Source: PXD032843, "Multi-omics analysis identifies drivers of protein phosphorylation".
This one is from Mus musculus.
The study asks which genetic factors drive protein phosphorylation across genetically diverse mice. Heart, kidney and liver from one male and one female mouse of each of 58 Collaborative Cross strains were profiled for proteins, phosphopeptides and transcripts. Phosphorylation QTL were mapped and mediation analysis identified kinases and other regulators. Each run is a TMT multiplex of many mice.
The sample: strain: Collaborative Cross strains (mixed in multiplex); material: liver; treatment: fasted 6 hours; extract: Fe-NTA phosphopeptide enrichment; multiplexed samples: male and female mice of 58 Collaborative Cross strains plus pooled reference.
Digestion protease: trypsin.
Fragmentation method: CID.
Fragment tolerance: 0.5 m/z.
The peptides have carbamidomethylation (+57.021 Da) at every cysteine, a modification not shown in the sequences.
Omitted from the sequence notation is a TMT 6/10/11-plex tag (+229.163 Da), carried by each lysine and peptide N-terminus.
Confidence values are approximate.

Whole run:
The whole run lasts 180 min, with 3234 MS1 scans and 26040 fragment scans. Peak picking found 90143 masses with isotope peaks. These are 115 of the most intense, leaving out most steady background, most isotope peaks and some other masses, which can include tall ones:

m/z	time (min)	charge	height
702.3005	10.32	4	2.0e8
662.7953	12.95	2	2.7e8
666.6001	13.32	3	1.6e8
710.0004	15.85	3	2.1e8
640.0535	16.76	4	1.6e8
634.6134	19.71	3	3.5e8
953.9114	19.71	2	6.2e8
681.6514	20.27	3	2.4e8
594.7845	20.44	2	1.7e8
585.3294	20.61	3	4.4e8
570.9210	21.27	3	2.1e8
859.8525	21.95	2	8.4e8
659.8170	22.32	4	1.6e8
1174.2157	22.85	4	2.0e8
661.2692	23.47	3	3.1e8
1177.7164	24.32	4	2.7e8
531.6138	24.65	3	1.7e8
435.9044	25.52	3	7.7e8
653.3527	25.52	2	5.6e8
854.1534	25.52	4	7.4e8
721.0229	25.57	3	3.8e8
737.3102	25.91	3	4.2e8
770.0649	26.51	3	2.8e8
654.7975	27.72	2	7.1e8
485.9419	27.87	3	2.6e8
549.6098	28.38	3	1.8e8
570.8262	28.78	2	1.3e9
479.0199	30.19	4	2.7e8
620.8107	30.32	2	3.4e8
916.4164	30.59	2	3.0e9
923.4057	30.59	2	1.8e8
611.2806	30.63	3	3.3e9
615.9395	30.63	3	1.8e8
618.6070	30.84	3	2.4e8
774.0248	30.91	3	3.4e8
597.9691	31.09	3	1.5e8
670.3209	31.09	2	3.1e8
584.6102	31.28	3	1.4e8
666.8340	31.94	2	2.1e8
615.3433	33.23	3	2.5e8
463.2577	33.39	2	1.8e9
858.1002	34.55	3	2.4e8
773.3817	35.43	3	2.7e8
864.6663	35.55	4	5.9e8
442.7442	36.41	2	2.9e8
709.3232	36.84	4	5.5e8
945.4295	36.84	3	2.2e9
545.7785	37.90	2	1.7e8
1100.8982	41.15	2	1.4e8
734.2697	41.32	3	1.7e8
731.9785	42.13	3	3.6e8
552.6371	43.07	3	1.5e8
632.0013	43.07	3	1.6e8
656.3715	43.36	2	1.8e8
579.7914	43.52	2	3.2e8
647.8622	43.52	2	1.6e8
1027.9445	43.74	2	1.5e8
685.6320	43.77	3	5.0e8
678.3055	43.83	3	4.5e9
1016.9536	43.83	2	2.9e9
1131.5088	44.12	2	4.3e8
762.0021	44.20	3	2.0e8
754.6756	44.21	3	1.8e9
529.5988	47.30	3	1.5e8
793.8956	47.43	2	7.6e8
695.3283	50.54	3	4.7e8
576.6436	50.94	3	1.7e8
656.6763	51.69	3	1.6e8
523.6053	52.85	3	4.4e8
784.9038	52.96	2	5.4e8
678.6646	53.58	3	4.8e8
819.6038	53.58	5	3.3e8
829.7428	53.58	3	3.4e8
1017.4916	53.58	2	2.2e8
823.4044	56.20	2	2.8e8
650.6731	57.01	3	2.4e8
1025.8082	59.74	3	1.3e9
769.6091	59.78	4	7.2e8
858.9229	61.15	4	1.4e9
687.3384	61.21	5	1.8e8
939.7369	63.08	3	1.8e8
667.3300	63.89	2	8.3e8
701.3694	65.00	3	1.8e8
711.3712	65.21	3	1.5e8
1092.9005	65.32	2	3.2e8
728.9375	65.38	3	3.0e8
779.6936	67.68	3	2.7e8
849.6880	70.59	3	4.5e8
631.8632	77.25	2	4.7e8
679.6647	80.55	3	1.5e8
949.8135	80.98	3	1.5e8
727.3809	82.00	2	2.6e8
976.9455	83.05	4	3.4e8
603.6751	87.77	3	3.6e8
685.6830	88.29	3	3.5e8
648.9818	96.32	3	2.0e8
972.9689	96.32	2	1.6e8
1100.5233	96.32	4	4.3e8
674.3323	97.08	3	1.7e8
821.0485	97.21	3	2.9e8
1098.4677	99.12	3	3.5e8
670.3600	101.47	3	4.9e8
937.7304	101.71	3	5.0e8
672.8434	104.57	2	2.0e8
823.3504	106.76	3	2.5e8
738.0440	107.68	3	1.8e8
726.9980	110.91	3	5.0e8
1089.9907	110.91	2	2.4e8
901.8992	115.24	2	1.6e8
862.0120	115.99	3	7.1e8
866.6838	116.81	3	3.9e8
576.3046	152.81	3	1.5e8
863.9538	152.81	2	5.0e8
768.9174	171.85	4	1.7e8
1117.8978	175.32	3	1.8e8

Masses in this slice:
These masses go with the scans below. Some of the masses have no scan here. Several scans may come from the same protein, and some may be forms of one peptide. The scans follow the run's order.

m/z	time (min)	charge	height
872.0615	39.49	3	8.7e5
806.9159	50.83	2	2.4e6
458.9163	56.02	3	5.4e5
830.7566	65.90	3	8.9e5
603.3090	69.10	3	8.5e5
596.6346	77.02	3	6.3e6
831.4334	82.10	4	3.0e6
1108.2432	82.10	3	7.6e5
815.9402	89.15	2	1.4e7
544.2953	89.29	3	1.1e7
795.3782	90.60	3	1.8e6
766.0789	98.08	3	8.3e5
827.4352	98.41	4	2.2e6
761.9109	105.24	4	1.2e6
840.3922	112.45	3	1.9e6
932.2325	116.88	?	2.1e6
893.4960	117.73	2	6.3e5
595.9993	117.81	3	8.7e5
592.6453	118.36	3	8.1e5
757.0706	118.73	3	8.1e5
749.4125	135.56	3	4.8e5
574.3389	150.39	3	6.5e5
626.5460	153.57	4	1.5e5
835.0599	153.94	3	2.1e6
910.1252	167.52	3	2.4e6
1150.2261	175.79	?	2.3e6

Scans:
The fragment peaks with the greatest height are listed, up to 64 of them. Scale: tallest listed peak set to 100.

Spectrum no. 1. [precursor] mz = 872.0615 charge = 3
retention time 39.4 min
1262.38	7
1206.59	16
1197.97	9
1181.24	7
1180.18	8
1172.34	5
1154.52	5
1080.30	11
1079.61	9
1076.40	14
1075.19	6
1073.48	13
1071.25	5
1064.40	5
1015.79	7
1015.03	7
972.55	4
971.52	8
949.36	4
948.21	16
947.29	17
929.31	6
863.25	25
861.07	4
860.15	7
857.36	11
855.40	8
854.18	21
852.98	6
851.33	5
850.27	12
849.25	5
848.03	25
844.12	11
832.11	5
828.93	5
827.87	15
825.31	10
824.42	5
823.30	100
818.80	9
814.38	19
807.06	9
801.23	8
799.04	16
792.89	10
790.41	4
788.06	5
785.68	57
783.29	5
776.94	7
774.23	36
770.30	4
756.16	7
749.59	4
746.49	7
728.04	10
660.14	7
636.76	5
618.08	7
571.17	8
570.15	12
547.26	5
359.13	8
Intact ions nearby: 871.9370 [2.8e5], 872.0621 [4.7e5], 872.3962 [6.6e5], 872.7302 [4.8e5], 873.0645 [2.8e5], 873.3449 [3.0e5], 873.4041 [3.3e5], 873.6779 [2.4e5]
Peak labels: 359.13 -> y3 +PSR, 947.29 -> y8, 728.04 -> b11-98^2, 1015.03 -> b16-98^2, 1079.61 -> b17-98^2, 785.68 -> y13^2 or b12-98^2
Plausible peptides:
1) TSLEQCPARLS(ph)DSENEEPSR 80%
2) TSLEQCPARLSDS(ph)ENEEPSR 10%
3) TS(ph)LEQCPARLSDSENEEPSR 5%
Localization is not certain.

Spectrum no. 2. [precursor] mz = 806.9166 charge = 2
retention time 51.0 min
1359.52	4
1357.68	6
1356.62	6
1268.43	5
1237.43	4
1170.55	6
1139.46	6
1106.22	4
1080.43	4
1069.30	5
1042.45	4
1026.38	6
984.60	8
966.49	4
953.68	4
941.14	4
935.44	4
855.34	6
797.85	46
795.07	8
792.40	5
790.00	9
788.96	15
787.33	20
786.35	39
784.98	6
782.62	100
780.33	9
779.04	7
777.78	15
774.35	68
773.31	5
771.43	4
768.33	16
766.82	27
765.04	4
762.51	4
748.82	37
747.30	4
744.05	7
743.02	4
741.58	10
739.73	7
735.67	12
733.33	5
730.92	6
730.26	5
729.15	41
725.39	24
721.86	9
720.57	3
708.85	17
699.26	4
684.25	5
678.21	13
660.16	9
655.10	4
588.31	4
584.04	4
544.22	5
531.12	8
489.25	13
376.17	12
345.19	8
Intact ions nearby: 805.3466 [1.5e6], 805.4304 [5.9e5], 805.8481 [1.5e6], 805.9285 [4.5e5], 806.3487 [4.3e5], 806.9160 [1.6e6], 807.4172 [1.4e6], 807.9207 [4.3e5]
Peak labels: 376.17 -> y1 +K, 489.25 -> y2 +L, 588.31 -> y3 +V, 786.35 -> y5 +PT, 1268.43 -> y9, 345.19 -> b1 +D, 531.12 -> b3 +GE, 660.16 -> b4 +E, 1237.43 -> b9, 768.33 -> y5-18, 855.34 -> y6-98, 935.44 -> y6-18, 984.60 -> y7-98, 1170.55 -> y9-98, 729.15 -> b5-98, 1026.38 -> b8-98, 1139.46 -> b9-98, 797.85 -> p-18^2, 730.26 -> b5-98 iso1, 787.33 -> y5 iso1
Plausible peptides:
1) DGEES(ph)PTVLK 75%
2) DGEESPT(ph)VLK 25%
Localization is not certain.

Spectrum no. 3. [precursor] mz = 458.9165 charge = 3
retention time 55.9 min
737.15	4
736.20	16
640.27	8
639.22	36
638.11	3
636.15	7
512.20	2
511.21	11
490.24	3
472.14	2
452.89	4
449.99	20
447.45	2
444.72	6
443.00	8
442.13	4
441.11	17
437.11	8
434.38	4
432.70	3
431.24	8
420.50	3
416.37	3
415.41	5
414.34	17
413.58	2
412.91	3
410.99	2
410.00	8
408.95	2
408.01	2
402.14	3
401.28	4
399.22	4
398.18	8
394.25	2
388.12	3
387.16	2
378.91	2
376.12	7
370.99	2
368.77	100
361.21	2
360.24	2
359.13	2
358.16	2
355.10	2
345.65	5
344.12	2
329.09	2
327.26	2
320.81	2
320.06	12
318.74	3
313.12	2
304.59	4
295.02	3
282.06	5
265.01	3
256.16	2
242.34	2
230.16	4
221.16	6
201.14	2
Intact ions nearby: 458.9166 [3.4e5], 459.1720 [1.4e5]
Peak labels: 472.14 -> y4, 736.20 -> y6 +PS(ph), 398.18 -> b2 +PA, 511.21 -> b3 +L, 368.77 -> b5^2 or y6^2, 639.22 -> y5 or b4, 512.20 -> b3 iso1, 737.15 -> y6 iso1
Plausible peptides:
1) PALQPS(ph)PSIR 85%
2) PALQPSPS(ph)IR 5%
Localization is not certain.

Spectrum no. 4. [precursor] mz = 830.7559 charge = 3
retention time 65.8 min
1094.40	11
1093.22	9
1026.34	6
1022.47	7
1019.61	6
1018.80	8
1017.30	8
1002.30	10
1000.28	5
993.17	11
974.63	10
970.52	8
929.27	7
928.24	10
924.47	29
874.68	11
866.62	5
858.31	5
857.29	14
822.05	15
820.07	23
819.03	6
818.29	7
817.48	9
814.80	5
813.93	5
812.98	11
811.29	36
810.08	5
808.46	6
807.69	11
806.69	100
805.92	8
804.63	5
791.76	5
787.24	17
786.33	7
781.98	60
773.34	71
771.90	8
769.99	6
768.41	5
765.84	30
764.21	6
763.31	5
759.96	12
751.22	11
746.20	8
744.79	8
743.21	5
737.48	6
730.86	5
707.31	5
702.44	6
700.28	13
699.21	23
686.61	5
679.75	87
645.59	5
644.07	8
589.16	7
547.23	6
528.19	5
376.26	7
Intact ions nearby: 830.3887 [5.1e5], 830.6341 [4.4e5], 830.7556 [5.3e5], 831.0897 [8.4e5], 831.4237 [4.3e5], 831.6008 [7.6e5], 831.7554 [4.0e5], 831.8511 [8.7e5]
Peak labels: 376.26 -> y1 +K, 644.07 -> y3 +TS(ph), 743.21 -> y4 +V, 857.29 -> y6 +GG, 928.24 -> y7 +A, 1022.47 -> b8, 1093.22 -> b9 +A, 746.20 -> b13^2, 781.98 -> b14^2 +A, 817.48 -> b15^2 +A, 874.68 -> b17^2 +GG, 974.63 -> b19^2 +VT, 699.21 -> b5 or y12^2, 773.34 -> b14-18^2 or b14-17^2, 1002.30 -> y9-98 or y18-18^2, 858.31 -> y6 iso1, 929.27 -> y7 iso1
Plausible peptides:
1) AAPTEPPEAPEATAAGGVTS(ph)K 75%
2) AAPTEPPEAPEATAAGGVT(ph)SK 10%
Localization is not certain.

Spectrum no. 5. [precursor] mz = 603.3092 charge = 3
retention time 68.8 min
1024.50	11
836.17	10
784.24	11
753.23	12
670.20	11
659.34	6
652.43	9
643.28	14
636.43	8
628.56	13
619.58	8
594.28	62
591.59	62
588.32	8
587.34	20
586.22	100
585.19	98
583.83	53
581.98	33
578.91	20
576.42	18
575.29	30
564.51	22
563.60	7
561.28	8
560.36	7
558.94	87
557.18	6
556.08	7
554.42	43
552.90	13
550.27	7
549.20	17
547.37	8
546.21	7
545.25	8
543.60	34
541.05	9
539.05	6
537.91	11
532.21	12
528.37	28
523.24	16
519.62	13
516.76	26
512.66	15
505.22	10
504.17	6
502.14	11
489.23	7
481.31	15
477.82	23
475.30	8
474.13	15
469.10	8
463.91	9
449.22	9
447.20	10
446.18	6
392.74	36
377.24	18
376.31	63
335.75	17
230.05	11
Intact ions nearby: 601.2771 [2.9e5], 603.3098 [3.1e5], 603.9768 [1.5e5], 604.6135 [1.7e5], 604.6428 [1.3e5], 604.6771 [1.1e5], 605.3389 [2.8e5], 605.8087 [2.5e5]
Peak labels: 376.31 -> y1 +K, 523.24 -> y2 +M(ox), 670.20 -> y3 +M(ox), 335.75 -> y3^2, 784.24 -> y4 +N, 392.74 -> y4^2, 449.22 -> y5^2 +L, 477.82 -> y6^2 +G, 528.37 -> y7^2 +T, 753.23 -> b5, 1024.50 -> b8 +TGL, 512.66 -> b8^2, 643.28 -> b10^2 +NM(ox), 505.22 -> y2-18, 652.43 -> y3-18, 447.20 -> b7-18^2, 463.91 -> b8-98^2, 594.28 -> b10-98^2, 377.24 -> y1 iso1
Plausible peptides:
1) SVS(ph)VATGLNM(ox)M(ox)K 80%
2) S(ph)VSVATGLNM(ox)M(ox)K 15%
Localization is not certain.

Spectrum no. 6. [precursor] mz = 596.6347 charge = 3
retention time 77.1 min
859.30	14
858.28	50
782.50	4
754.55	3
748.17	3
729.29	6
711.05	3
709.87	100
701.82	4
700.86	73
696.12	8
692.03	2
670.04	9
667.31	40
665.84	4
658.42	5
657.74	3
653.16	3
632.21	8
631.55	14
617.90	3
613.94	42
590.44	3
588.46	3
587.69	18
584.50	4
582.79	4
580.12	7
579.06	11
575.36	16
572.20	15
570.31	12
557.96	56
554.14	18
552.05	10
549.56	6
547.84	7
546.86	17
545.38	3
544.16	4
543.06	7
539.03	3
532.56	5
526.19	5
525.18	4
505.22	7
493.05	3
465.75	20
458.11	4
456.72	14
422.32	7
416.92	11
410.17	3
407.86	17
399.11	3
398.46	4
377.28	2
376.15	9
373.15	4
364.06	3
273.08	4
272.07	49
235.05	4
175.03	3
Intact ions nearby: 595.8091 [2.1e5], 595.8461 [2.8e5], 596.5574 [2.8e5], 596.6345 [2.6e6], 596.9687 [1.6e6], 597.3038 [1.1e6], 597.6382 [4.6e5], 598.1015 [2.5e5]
Peak labels: 175.03 -> y1 +R, 272.07 -> y2 +P, 526.19 -> y4 +SS(ph), 696.12 -> y6 +GL, 465.75 -> y8^2 +PH, 665.84 -> y12^2, 458.11 -> b2 +LD, 729.29 -> b5 +SLA, 858.28 -> b6 +E, 546.86 -> b8^2 +PH, 575.36 -> b9^2 +G, 631.55 -> b10^2 +L, 456.72 -> y8-18^2, 709.87 -> b12-98^2, 416.92 -> y7^2 or y8-98^2, 859.30 -> b6 iso1
Plausible peptides:
1) LDSLAEPHGLSS(ph)PR 98%

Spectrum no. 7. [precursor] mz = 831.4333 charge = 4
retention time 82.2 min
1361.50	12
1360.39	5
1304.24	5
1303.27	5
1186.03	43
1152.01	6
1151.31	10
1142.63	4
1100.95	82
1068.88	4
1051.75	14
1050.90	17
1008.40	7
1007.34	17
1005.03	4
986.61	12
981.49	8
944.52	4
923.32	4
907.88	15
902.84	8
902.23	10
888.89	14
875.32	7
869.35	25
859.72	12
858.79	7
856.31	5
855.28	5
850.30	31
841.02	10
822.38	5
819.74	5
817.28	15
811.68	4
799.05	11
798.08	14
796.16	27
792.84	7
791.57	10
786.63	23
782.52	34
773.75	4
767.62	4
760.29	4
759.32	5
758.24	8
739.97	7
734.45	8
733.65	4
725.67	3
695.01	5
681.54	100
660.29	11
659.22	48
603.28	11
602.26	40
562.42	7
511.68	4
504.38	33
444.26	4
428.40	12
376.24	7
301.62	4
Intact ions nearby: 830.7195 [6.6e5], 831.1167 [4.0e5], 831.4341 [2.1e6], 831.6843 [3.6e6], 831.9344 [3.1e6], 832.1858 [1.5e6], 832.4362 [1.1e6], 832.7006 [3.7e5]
Peak labels: 376.24 -> y1 +K, 602.26 -> y3 +PE, 301.62 -> y3^2, 659.22 -> y4 +G, 758.24 -> y5 +V, 855.28 -> y6 +P, 428.40 -> y6^2, 511.68 -> y7^2 +S(ph), 981.49 -> y16^2, 681.54 -> b9^2, 858.79 -> b12^2 +PEE, 902.23 -> b13^2 +S, 986.61 -> b15^2 +PA, 1050.90 -> b16^2 +E, 1100.95 -> b17^2 +V, 1186.03 -> b19-98^2, 850.30 -> b12-18^2 or b12-17^2, 1151.31 -> b18^2 or y17-18^2, 1361.50 -> b9 or b22^2, 603.28 -> y3 iso1, 660.29 -> y4 iso1
Plausible peptides:
1) GEAM(ox)ATVVKPEESPAEVTS(ph)PVGPEK 98%

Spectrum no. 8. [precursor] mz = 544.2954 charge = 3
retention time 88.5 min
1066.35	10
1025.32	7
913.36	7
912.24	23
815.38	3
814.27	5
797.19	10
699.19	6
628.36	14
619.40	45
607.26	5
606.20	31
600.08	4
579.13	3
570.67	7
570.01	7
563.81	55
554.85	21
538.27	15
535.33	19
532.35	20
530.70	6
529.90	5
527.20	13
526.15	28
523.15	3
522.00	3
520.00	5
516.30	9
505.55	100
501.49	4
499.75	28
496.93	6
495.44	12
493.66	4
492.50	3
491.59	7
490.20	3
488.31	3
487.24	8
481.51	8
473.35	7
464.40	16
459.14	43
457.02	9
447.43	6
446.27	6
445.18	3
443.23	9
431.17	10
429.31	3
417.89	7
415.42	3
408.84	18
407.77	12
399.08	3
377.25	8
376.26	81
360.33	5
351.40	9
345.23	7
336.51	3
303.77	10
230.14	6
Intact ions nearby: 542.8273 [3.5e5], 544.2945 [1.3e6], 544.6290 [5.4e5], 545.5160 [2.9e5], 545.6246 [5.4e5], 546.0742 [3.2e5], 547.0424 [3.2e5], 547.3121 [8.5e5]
Peak labels: 376.26 -> y1 +K, 606.20 -> y3 +TE, 303.77 -> y3^2, 417.89 -> y5^2 +DL, 797.19 -> b5, 399.08 -> b5^2, 912.24 -> b6 +D, 457.02 -> b6^2, 1025.32 -> b7 +L, 563.81 -> b8^2 +T, 628.36 -> b9^2 +E, 487.24 -> y2-18, 408.84 -> y5-18^2, 600.08 -> b4-98, 699.19 -> b5-98, 814.27 -> b6-98, 407.77 -> b6-98^2, 464.40 -> b7-98^2, 554.85 -> b8-18^2, 619.40 -> b9-18^2, 538.27 -> p-18^3, 377.25 -> y1 iso1, 488.31 -> y2-18 iso1, 607.26 -> y3 iso1, 815.38 -> b6-98 iso1, 913.36 -> b6 iso1
Plausible peptides:
1) SIS(ph)TVDLTEK 50%
2) S(ph)ISTVDLTEK 30%
3) SIST(ph)VDLTEK 15%
Localization is not certain.

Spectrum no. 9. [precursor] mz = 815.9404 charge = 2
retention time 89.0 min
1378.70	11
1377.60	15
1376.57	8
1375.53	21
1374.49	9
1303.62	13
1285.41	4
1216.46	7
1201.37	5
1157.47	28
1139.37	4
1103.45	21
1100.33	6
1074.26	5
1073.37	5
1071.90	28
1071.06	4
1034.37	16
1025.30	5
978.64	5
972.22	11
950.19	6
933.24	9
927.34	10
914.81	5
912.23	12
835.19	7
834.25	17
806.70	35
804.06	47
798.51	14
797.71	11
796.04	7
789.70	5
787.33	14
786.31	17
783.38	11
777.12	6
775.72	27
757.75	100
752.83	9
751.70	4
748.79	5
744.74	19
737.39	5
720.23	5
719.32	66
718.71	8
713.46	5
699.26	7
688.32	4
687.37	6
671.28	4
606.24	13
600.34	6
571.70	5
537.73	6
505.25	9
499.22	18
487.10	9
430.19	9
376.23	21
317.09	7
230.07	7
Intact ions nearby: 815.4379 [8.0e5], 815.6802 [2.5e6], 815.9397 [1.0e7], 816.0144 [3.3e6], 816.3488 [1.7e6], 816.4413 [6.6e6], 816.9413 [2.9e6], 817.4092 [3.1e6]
Peak labels: 376.23 -> y1 +K, 505.25 -> y2 +E, 606.24 -> y3 +T, 719.32 -> y4 +L, 834.25 -> y5 +D, 933.24 -> y6 +V, 1034.37 -> y7 +T, 1201.37 -> y8 +S(ph), 317.09 -> b1 +S, 430.19 -> b2 +I, 912.23 -> b6, 1025.30 -> b7 +L, 487.10 -> y2-18, 1103.45 -> y8-98, 1216.46 -> y9-98, 499.22 -> b3-98, 600.34 -> b4-98, 699.26 -> b5-98, 927.34 -> b7-98, 1157.47 -> b9-98, 806.70 -> p-18^2, 720.23 -> y4 iso1, 835.19 -> y5 iso1
Plausible peptides:
1) SIS(ph)TVDLTEK 90%
2) SIST(ph)VDLTEK 5%
Localization is not certain.

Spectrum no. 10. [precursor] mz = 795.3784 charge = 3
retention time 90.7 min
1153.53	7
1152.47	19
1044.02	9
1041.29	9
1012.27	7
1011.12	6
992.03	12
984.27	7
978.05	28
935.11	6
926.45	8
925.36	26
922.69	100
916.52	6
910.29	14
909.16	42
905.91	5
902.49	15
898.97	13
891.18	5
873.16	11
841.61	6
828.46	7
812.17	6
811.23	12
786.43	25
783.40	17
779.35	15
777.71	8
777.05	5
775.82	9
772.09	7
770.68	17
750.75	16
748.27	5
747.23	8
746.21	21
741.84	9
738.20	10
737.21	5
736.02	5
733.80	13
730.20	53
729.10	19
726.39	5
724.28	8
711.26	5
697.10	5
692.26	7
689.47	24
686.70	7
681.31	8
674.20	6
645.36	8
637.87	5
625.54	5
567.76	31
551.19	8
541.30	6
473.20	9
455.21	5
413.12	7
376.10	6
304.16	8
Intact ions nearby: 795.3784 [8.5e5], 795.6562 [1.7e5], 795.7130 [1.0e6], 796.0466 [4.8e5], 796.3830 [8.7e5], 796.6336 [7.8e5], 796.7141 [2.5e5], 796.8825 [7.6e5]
Peak labels: 304.16 -> y2 +ER, 645.36 -> y5 +PMI, 909.16 -> y7 +PS(ph), 455.21 -> y7^2, 567.76 -> y9^2 +PQ, 686.70 -> y11^2 +GT(ph), 730.20 -> y12^2 +S, 828.46 -> y14^2 +PV, 922.69 -> y16^2 +ST, 541.30 -> b3 +TPI, 925.36 -> b7, 1012.27 -> b8 +S, 674.20 -> b11^2 +GT(ph)P, 1041.29 -> b17^2, 811.23 -> y7-98, 891.18 -> y7-18, 637.87 -> y11-98^2, 681.31 -> y12-98^2, 770.68 -> y13-18^2, 873.16 -> y16-98^2, 711.26 -> b5-18, 1152.47 -> b10-98, 689.47 -> b12-98^2, 777.71 -> b13-18^2, 992.03 -> b17-98^2, 729.10 -> b5 or b12-18^2, 738.20 -> b12^2 or b13-98^2, 779.35 -> y14-98^2 or y13^2, 910.29 -> y7 iso1, 926.45 -> b7 iso1, 1153.53 -> b10-98 iso1
Plausible peptides:
1) TPISTPVSGT(ph)PQPS(ph)PMIER 90%
2) TPISTPVS(ph)GTPQPS(ph)PMIER 5%
Localization is not certain.

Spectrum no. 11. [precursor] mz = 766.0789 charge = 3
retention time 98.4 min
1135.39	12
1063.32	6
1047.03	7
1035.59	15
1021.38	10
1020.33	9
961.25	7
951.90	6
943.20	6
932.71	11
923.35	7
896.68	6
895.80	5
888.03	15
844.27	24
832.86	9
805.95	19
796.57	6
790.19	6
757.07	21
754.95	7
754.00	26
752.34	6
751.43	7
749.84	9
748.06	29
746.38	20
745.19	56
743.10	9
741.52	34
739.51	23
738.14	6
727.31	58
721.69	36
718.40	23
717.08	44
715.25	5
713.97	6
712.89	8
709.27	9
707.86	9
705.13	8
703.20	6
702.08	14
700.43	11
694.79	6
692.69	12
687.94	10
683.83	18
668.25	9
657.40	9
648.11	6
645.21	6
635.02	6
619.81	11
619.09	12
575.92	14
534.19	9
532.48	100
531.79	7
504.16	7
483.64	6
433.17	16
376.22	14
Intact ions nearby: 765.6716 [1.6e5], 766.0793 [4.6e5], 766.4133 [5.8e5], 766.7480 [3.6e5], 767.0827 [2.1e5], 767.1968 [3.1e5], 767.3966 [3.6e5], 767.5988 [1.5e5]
Peak labels: 376.22 -> y1 +K, 433.17 -> y2 +G, 534.19 -> y3 +T, 648.11 -> y4 +N, 745.19 -> y5 +P, 700.43 -> b2 +KL, 532.48 -> b5^2 +TFD, 575.92 -> b6^2 +S, 619.81 -> b7^2 +S, 692.69 -> b8^2 +F, 932.71 -> b12^2, 749.84 -> y12-98^2, 683.83 -> b8-18^2, 727.31 -> b9-98^2, 832.86 -> b11-98^2, 951.90 -> b13-18^2, 1035.59 -> a5, 746.38 -> y5 iso1
Plausible peptides:
1) KLTFDSSFS(ph)PNTGK 95%

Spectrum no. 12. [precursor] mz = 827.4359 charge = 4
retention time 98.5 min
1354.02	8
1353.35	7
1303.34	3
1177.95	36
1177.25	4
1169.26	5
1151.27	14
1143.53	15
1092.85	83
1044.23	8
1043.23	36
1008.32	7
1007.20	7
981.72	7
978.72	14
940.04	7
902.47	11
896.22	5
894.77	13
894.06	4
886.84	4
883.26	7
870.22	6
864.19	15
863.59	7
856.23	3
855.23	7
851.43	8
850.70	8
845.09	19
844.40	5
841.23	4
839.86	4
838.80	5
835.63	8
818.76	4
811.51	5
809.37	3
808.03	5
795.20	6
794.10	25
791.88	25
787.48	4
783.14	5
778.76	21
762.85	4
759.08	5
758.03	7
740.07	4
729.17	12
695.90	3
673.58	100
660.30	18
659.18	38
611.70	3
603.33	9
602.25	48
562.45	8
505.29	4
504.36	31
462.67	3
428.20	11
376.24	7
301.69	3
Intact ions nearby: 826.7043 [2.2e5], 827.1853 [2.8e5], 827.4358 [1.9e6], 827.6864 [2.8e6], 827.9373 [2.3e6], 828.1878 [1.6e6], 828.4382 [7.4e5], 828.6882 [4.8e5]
Against scan 7, this peptide measures about 15.99 Da lighter. Shared peaks include that scan's y1, y3, y3^2, y4, y6^2 and y16^2. Moved by the same mass, divided by the ion's charge: that scan's b9^2 to 673.58, b15^2 to 978.72, b16^2 to 1043.23, b17^2 to 1092.85.
Peak labels: 376.24 -> y1 +K, 602.25 -> y3 +PE, 301.69 -> y3^2, 659.18 -> y4 +G, 428.20 -> y6^2 +PV, 562.45 -> y8^2 +TS(ph), 981.72 -> y16^2, 673.58 -> b9^2, 851.43 -> b12^2 +PEE, 894.77 -> b13^2 +S, 978.72 -> b15^2 +PA, 1043.23 -> b16^2 +E, 1092.85 -> b17^2 +V, 1143.53 -> b18^2 +T, 1151.27 -> y17-18^2, 1177.95 -> b19-98^2, 603.33 -> y3 iso1, 660.30 -> y4 iso1
Plausible peptides:
1) GEAMATVVKPEESPAEVTS(ph)PVGPEK 95%

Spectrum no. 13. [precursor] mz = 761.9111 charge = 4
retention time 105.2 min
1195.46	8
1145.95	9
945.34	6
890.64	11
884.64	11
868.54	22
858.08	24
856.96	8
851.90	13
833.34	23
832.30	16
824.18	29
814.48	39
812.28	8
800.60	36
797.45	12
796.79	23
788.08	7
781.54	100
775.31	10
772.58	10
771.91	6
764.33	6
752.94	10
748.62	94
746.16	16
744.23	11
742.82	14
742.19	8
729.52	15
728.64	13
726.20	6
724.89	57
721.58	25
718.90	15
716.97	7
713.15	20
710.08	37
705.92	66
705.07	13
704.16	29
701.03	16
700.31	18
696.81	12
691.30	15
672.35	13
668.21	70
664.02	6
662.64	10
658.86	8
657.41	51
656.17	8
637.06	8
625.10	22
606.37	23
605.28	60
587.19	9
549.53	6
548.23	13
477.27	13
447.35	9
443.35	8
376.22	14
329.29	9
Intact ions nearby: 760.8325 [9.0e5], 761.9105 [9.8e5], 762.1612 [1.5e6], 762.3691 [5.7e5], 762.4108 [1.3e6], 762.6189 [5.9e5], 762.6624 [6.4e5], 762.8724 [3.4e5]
Peak labels: 376.22 -> y1 +K, 477.27 -> y2 +T, 548.23 -> y3 +A, 605.28 -> y4 +G, 704.16 -> y5 +V, 775.31 -> y6 +A, 832.30 -> y7 +G, 945.34 -> y8 +I, 443.35 -> b6^2, 856.96 -> b23^3, 890.64 -> b24^3 +T, 587.19 -> y4-18, 812.28 -> b14-98^2, 851.90 -> b14-18^2, 868.54 -> b15-98^2, 668.21 -> b17-98^3, 748.62 -> b20-98^3, 800.60 -> b22-98^3, 705.92 -> b18-98^3 or y12^2, 781.54 -> b21-98^3 or b20^3, 606.37 -> y4 iso1, 705.07 -> y5 iso1
Plausible peptides:
1) SVRPTDSNVS(ph)PAISIHEIGAVGATK 45%
2) SVRPTDSNVSPAIS(ph)IHEIGAVGATK 45%
3) SVRPTDS(ph)NVSPAISIHEIGAVGATK 5%
Localization is not certain.

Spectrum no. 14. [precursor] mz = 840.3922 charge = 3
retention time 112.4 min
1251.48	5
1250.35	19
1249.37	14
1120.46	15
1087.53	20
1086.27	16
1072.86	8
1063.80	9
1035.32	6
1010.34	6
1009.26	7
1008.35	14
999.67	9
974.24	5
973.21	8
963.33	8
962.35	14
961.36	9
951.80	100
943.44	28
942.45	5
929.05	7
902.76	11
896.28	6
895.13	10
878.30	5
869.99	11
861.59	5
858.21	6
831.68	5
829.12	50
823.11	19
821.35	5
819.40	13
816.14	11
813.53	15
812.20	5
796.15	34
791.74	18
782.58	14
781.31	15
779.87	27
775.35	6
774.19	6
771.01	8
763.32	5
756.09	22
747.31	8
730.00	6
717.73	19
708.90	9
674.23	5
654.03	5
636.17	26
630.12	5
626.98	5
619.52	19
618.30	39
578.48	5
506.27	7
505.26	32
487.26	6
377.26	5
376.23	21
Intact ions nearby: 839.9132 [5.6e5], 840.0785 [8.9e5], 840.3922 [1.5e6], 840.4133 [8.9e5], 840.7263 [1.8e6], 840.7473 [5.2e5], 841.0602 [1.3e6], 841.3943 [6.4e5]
Peak labels: 376.23 -> y1 +K, 505.26 -> y2 +E, 618.30 -> y3 +L, 781.31 -> y4 +Y, 636.17 -> y8^2, 717.73 -> y9^2 +Y, 730.00 -> b4, 858.21 -> b5 +Q, 973.21 -> b6 +D, 1086.27 -> b7 +L, 1249.37 -> b8 +Y, 756.09 -> b10^2 +NM(ox), 869.99 -> b12^2 +NN, 951.80 -> b13^2 +Y, 1008.35 -> b14^2 +L, 763.32 -> y4-18, 878.30 -> y5-17, 902.76 -> b13-98^2, 942.45 -> b13-18^2, 895.13 -> y12^2 or y5, 377.26 -> y1 iso1, 506.27 -> y2 iso1, 974.24 -> b6 iso1
Plausible peptides:
1) GS(ph)FEQDLYNM(ox)NNYLEK 95%

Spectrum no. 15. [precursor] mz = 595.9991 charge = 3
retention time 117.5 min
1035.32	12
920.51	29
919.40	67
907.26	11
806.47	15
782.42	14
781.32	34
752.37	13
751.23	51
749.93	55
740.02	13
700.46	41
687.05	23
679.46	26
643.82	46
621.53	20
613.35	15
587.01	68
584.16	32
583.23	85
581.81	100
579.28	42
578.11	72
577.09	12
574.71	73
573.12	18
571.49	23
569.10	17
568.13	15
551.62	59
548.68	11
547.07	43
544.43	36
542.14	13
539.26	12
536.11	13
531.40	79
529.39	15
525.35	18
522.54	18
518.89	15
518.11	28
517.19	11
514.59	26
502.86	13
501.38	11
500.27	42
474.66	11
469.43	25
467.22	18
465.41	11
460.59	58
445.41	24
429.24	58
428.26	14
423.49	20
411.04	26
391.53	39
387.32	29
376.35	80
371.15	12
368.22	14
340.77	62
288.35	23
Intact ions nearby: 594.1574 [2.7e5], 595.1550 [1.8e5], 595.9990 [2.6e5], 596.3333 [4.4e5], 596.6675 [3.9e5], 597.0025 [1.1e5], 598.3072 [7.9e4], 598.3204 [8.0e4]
Peak labels: 387.32 -> y3 +VLR, 500.27 -> y4 +L, 613.35 -> y5 +L, 781.32 -> y7 +PA, 474.66 -> y8^2 +S(ph), 1035.32 -> y9 +S, 518.11 -> y9^2, 679.46 -> y13^2, 429.24 -> b3 +AGA, 583.23 -> b5 +PG, 751.23 -> b7 +PA, 551.62 -> b10^2 +SS(ph)P, 587.01 -> b11^2 +A, 643.82 -> b12^2 +L, 700.46 -> b13^2 +L, 749.93 -> b14^2 +V, 806.47 -> b15^2 +L, 469.43 -> y9-98^2, 502.86 -> b10-98^2, 501.38 -> y4 iso1, 584.16 -> b5 iso1, 752.37 -> b7 iso1, 782.42 -> y7 iso1
Plausible peptides:
1) AGAPGPASS(ph)PALLVLR 80%
2) AGAPGPAS(ph)SPALLVLR 15%
Localization is not certain.

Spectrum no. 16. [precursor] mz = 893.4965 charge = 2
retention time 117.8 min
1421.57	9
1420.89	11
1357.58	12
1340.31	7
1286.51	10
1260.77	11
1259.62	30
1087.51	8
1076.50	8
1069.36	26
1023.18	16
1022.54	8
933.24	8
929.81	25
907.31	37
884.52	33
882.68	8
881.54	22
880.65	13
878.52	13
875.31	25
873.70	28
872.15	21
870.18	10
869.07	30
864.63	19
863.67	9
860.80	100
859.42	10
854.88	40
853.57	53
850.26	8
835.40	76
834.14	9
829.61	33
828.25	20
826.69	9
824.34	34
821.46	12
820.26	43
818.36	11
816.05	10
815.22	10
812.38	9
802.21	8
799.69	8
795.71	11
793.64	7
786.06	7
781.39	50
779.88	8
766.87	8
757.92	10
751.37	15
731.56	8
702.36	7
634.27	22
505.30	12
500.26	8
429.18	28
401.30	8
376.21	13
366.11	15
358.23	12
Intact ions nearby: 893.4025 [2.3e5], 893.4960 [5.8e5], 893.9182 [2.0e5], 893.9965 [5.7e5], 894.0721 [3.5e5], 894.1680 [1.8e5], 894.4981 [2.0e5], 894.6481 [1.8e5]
Peak labels: 500.26 -> y4, 781.39 -> y7 +PAL, 1357.58 -> y13, 358.23 -> b2 +AG, 429.18 -> b3 +A, 751.37 -> b7, 1286.51 -> b12, 1259.62 -> y13-98, 820.26 -> b8-18, 907.31 -> b9-98, 401.30 -> a3, 884.52 -> p-18^2, 821.46 -> b8-18 iso1
Plausible peptides:
1) AGAPGPASS(ph)PALLVLR 95%

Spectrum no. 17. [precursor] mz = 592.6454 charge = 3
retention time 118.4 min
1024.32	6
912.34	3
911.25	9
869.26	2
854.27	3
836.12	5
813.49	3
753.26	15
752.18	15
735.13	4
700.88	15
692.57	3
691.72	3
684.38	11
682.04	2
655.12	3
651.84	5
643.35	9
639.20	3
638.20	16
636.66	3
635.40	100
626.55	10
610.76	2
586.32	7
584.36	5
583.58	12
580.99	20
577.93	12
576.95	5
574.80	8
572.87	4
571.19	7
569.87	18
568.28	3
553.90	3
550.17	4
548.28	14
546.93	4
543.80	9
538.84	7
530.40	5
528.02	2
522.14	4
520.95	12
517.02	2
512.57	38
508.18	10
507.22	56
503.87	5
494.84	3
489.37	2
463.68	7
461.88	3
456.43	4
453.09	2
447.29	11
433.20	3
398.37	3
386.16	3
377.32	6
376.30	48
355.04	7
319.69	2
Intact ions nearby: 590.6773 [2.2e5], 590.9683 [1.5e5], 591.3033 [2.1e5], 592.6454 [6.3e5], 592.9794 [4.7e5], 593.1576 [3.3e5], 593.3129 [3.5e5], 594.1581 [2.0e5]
Peak labels: 376.30 -> y1 +K, 507.22 -> y2 +M, 638.20 -> y3 +M, 752.18 -> y4 +N, 461.88 -> y6^2 +GL, 548.28 -> y8^2 +AT, 854.27 -> b6, 911.25 -> b7 +G, 1024.32 -> b8 +L, 569.87 -> b9^2 +N, 635.40 -> b10^2 +M, 700.88 -> b11^2 +M, 813.49 -> b7-98, 447.29 -> b7-18^2, 463.68 -> b8-98^2, 520.95 -> b9-98^2, 586.32 -> b10-98^2, 651.84 -> b11-98^2, 512.57 -> b8^2 or y7^2, 377.32 -> y1 iso1, 508.18 -> y2 iso1, 639.20 -> y3 iso1, 912.34 -> b7 iso1
Plausible peptides:
1) SVS(ph)VATGLNMMK 50%
2) S(ph)VSVATGLNMMK 45%
Localization is not certain.

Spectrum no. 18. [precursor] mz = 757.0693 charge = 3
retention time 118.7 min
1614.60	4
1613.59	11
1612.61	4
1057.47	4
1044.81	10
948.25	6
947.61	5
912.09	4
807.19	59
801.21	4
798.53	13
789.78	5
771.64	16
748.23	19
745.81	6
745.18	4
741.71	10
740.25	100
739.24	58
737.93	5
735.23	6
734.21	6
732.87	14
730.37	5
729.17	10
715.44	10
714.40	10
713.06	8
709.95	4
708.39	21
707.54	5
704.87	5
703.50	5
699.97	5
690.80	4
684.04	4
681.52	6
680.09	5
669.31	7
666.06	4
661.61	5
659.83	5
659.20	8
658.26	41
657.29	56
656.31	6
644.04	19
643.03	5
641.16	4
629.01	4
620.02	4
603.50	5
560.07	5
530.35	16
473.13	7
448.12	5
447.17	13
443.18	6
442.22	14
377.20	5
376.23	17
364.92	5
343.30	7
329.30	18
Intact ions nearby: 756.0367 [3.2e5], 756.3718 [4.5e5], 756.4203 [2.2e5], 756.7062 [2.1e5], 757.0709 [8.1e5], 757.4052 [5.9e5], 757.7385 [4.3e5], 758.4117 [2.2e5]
Peak labels: none made
Plausible peptides: unassigned

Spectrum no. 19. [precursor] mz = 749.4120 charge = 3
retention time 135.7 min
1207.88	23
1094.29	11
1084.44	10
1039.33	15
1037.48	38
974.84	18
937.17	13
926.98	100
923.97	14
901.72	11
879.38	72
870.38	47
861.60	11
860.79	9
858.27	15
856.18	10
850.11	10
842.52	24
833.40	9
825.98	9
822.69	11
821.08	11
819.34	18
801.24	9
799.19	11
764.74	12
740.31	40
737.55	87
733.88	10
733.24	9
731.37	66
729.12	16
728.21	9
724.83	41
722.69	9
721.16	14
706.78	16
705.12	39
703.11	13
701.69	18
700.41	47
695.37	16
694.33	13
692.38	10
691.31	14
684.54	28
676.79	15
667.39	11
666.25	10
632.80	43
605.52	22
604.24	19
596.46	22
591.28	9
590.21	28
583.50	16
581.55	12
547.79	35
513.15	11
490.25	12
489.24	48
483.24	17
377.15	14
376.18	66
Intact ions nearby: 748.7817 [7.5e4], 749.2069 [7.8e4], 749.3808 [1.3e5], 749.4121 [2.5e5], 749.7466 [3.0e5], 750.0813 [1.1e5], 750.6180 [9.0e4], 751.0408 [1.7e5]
Peak labels: 376.18 -> y1 +K, 489.24 -> y2 +L, 590.21 -> y3 +T, 819.34 -> y5 +TQ, 1039.33 -> y7 +GY, 605.52 -> y9^2 +GL, 1037.48 -> b7, 1094.29 -> b8 +G, 547.79 -> b8^2, 604.24 -> b9^2 +L, 632.80 -> b10^2 +G, 764.74 -> b12^2 +YT, 879.38 -> b14^2 +QT, 870.38 -> b14-18^2, 926.98 -> b15-18^2, 377.15 -> y1 iso1, 490.25 -> y2 iso1, 591.28 -> y3 iso1
Plausible peptides:
1) VNNS(ph)SLIGLGYTQTLK 50%
2) VNNSS(ph)LIGLGYTQTLK 45%
Localization is not certain.

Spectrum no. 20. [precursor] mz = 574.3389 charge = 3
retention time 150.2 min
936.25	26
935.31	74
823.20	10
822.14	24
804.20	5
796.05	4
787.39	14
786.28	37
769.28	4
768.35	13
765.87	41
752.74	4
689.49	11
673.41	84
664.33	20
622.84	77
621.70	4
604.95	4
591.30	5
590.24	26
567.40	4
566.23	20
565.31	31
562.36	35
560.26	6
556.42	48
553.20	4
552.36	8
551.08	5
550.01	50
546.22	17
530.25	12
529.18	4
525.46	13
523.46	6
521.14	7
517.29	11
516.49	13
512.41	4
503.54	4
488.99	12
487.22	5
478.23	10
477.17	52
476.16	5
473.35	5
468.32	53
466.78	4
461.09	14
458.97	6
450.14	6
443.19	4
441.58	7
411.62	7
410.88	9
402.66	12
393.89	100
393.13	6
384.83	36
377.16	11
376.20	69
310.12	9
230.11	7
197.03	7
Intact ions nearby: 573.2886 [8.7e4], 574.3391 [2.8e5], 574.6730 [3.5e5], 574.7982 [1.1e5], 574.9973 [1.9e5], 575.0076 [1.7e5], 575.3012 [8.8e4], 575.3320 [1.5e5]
Peak labels: 376.20 -> y1 +K, 477.17 -> y2 +T, 590.24 -> y3 +L, 786.28 -> y5 +PV, 393.89 -> y5^2, 450.14 -> y6^2 +L, 550.01 -> y8^2 +SL, 822.14 -> b6, 411.62 -> b6^2, 935.31 -> b7 +L, 468.32 -> b7^2, 516.49 -> b8^2 +P, 622.84 -> b10^2 +VL, 673.41 -> b11^2 +T, 768.35 -> y5-18, 476.16 -> b2-18, 804.20 -> b6-18, 402.66 -> b6-18^2, 664.33 -> b11-18^2, 377.16 -> y1 iso1, 478.23 -> y2 iso1, 591.30 -> y3 iso1, 769.28 -> y5-18 iso1, 787.39 -> y5 iso1, 823.20 -> b6 iso1, 936.25 -> b7 iso1
Plausible peptides:
1) S(ph)PGASLLPVLTK 60%
2) SPGAS(ph)LLPVLTK 35%
Localization is not certain.

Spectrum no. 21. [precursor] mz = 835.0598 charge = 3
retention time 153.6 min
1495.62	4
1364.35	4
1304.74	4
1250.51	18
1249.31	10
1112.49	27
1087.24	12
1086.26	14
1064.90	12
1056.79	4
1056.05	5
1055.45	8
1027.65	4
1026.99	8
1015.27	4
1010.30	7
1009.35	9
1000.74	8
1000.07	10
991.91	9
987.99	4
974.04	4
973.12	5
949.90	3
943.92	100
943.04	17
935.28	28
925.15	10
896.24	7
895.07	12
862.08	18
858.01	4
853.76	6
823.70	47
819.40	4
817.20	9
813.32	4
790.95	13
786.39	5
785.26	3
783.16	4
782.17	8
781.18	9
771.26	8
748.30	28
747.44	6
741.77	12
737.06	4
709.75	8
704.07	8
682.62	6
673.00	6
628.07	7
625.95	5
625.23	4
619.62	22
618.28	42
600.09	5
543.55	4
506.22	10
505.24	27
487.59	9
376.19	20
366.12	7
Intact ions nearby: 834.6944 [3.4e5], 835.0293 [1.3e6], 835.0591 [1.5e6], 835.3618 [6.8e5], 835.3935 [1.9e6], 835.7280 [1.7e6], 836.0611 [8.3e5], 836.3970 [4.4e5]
Against scan 14, the neutral mass is about 16.00 Da lighter. The peaks in common include that scan's b6, b7, b8, y1, y2, y3 and y4. Moved by the same mass, divided by the ion's charge: that scan's b10^2 to 748.30, b12^2 to 862.08, b14^2 to 1000.07.
Peak labels: 376.19 -> y1 +K, 505.24 -> y2 +E, 618.28 -> y3 +L, 781.18 -> y4 +Y, 1009.35 -> y6 +NN, 823.70 -> y11^2, 973.12 -> b6, 1086.26 -> b7 +L, 1249.31 -> b8 +Y, 625.23 -> b8^2, 748.30 -> b10^2 +NM, 862.08 -> b12^2 +NN, 1000.07 -> b14^2 +YL, 1064.90 -> b15^2 +E, 1015.27 -> b15-98^2, 1055.45 -> b15-18^2, 943.04 -> y13-18^2 or b13^2, 506.22 -> y2 iso1, 974.04 -> b6 iso1, 1010.30 -> y6 iso1, 1087.24 -> b7 iso1
Plausible peptides:
1) GS(ph)FEQDLYNMNNYLEK 95%

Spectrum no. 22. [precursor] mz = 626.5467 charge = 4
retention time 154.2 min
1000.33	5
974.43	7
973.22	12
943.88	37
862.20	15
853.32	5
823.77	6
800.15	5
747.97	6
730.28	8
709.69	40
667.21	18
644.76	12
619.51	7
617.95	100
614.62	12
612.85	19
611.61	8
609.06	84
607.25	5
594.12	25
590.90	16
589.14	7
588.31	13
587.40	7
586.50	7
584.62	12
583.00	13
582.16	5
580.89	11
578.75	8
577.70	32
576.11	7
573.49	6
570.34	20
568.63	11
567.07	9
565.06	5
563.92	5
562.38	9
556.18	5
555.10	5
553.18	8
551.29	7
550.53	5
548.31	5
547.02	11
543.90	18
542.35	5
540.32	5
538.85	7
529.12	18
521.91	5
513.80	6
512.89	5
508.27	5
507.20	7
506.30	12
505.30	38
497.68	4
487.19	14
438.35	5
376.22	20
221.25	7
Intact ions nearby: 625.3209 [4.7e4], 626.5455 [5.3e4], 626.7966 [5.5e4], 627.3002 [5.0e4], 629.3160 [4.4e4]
The same neutral mass as scan 21, in a different charge state. The peaks in common include that scan's b6, b10^2, b12^2, y1 and y2.
Peak labels: 376.22 -> y1 +K, 505.30 -> y2 +E, 709.69 -> y9^2, 730.28 -> b4, 973.22 -> b6 +QD, 747.97 -> b10^2, 862.20 -> b12^2 +NN, 943.88 -> b13^2 +Y, 487.19 -> y2-18 or b6^2, 506.30 -> y2 iso1
Plausible peptides:
1) GS(ph)FEQDLYNMNNYLEK 98%

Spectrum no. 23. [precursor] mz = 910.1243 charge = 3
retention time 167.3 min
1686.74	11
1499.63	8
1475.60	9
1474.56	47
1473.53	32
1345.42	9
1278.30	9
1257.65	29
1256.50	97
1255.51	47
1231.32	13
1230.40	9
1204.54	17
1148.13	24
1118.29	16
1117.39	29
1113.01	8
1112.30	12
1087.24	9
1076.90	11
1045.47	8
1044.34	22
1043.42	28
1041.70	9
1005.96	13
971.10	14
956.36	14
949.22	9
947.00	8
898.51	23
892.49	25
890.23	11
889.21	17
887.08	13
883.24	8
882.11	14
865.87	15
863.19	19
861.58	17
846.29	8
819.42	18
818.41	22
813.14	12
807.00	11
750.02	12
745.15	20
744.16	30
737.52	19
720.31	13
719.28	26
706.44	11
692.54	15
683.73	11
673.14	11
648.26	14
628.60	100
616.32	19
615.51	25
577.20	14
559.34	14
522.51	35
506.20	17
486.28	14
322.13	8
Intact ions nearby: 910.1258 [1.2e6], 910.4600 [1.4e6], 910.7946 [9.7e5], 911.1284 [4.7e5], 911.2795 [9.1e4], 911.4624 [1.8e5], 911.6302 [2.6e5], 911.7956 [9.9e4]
Peak labels: 322.13 -> y2 +FR, 506.20 -> y4 +AI, 577.20 -> y5 +A, 648.26 -> y6 +A, 719.28 -> y7 +A, 818.41 -> y8 +V, 1043.42 -> y11 +PGA, 522.51 -> y11^2, 1255.51 -> y13 +PD, 628.60 -> y13^2, 692.54 -> y14^2 +Q, 750.02 -> y15^2 +D, 949.22 -> y19^2, 744.16 -> b4, 1117.39 -> b8, 1230.40 -> b9 +L, 1345.42 -> b10 +D, 1473.53 -> b11 +Q, 956.36 -> b16^2, 1076.90 -> b19^2 +VAA, 1204.54 -> b22^2 +AAI, 813.14 -> b5-18, 947.00 -> b16-18^2, 720.31 -> y7 iso1, 1044.34 -> y11 iso1, 1118.29 -> b8 iso1
Plausible peptides:
1) ASY(ph)ISSAQLDQPDPGAVAAAAIFR 85%
2) AS(ph)YISSAQLDQPDPGAVAAAAIFR 10%
Localization is not certain.

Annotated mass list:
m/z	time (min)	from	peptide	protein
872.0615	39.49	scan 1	TSLEQCPARLS(ph)DSENEEPSR (site uncertain)	Rnf169
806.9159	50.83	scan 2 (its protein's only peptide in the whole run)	DGEES(ph)PTVLK (site uncertain)	Slc22a5 (rests on one peptide)
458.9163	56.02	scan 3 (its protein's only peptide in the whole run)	PALQPS(ph)PSIR (site uncertain)	Tbc1d10a (rests on one peptide)
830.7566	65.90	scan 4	AAPTEPPEAPEATAAGGVTS(ph)K (site uncertain)	Tkfc
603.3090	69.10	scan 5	SVS(ph)VATGLNM(ox)M(ox)K (site uncertain)	Baiap2l1
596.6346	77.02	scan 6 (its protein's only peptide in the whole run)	LDSLAEPHGLSS(ph)PR	Arhgef5 (rests on one peptide)
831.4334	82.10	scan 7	GEAM(ox)ATVVKPEESPAEVTS(ph)PVGPEK	Scaf4
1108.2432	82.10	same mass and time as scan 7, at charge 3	GEAM(ox)ATVVKPEESPAEVTS(ph)PVGPEK	Scaf4
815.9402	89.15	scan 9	SIS(ph)TVDLTEK (site uncertain)	Baiap2l1
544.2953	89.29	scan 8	SIS(ph)TVDLTEK (site uncertain)	Baiap2l1
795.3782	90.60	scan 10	TPISTPVSGT(ph)PQPS(ph)PMIER (site uncertain)	Baiap2l1
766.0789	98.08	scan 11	KLTFDSSFS(ph)PNTGK	Vdac1
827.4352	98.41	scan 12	GEAMATVVKPEESPAEVTS(ph)PVGPEK	Scaf4
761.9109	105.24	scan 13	SVRPTDSNVS(ph)PAISIHEIGAVGATK (site uncertain)	Phka1
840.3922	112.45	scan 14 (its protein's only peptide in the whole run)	GS(ph)FEQDLYNM(ox)NNYLEK	Apoa5 (rests on one peptide)
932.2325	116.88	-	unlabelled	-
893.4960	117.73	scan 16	AGAPGPASS(ph)PALLVLR	Rnf169
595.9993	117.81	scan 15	AGAPGPASS(ph)PALLVLR (site uncertain)	Rnf169
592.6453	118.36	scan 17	SVS(ph)VATGLNMMK (site uncertain)	Baiap2l1
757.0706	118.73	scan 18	unlabelled	-
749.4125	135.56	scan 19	VNNS(ph)SLIGLGYTQTLK (site uncertain)	Vdac1
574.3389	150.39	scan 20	S(ph)PGASLLPVLTK (site uncertain)	Tkfc
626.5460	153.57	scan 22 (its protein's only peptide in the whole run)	GS(ph)FEQDLYNMNNYLEK	Apoa5 (rests on one peptide)
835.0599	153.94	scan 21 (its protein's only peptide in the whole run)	GS(ph)FEQDLYNMNNYLEK	Apoa5 (rests on one peptide)
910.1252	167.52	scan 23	ASY(ph)ISSAQLDQPDPGAVAAAAIFR (site uncertain)	Tkfc
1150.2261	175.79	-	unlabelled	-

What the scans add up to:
- Scans 1, 15 and 16: 2 peptides of E3 ubiquitin-protein ligase RNF169 (Rnf169, E9Q7F2). These scans cover residues 36-51 and 224-243 of its 694 residues.
- Scans 4, 20 and 23: 3 peptides of Triokinase/FMN cyclase (Tkfc, Q8VC30). These scans cover residues 352-372, 511-522 and 544-567 of its 578 residues.
- Scans 5, 8, 9, 10 and 17: 3 peptides of BAR/IMD domain-containing adapter protein 2-like 1 (Baiap2l1, Q9DBJ3). These scans cover residues 248-266, 330-341 and 419-428 of its 514 residues.
- Scans 11 and 19: 2 peptides of Non-selective voltage-gated ion channel VDAC1 (Vdac1, Q60932). These scans cover residues 109-122 and 250-265 of its 296 residues.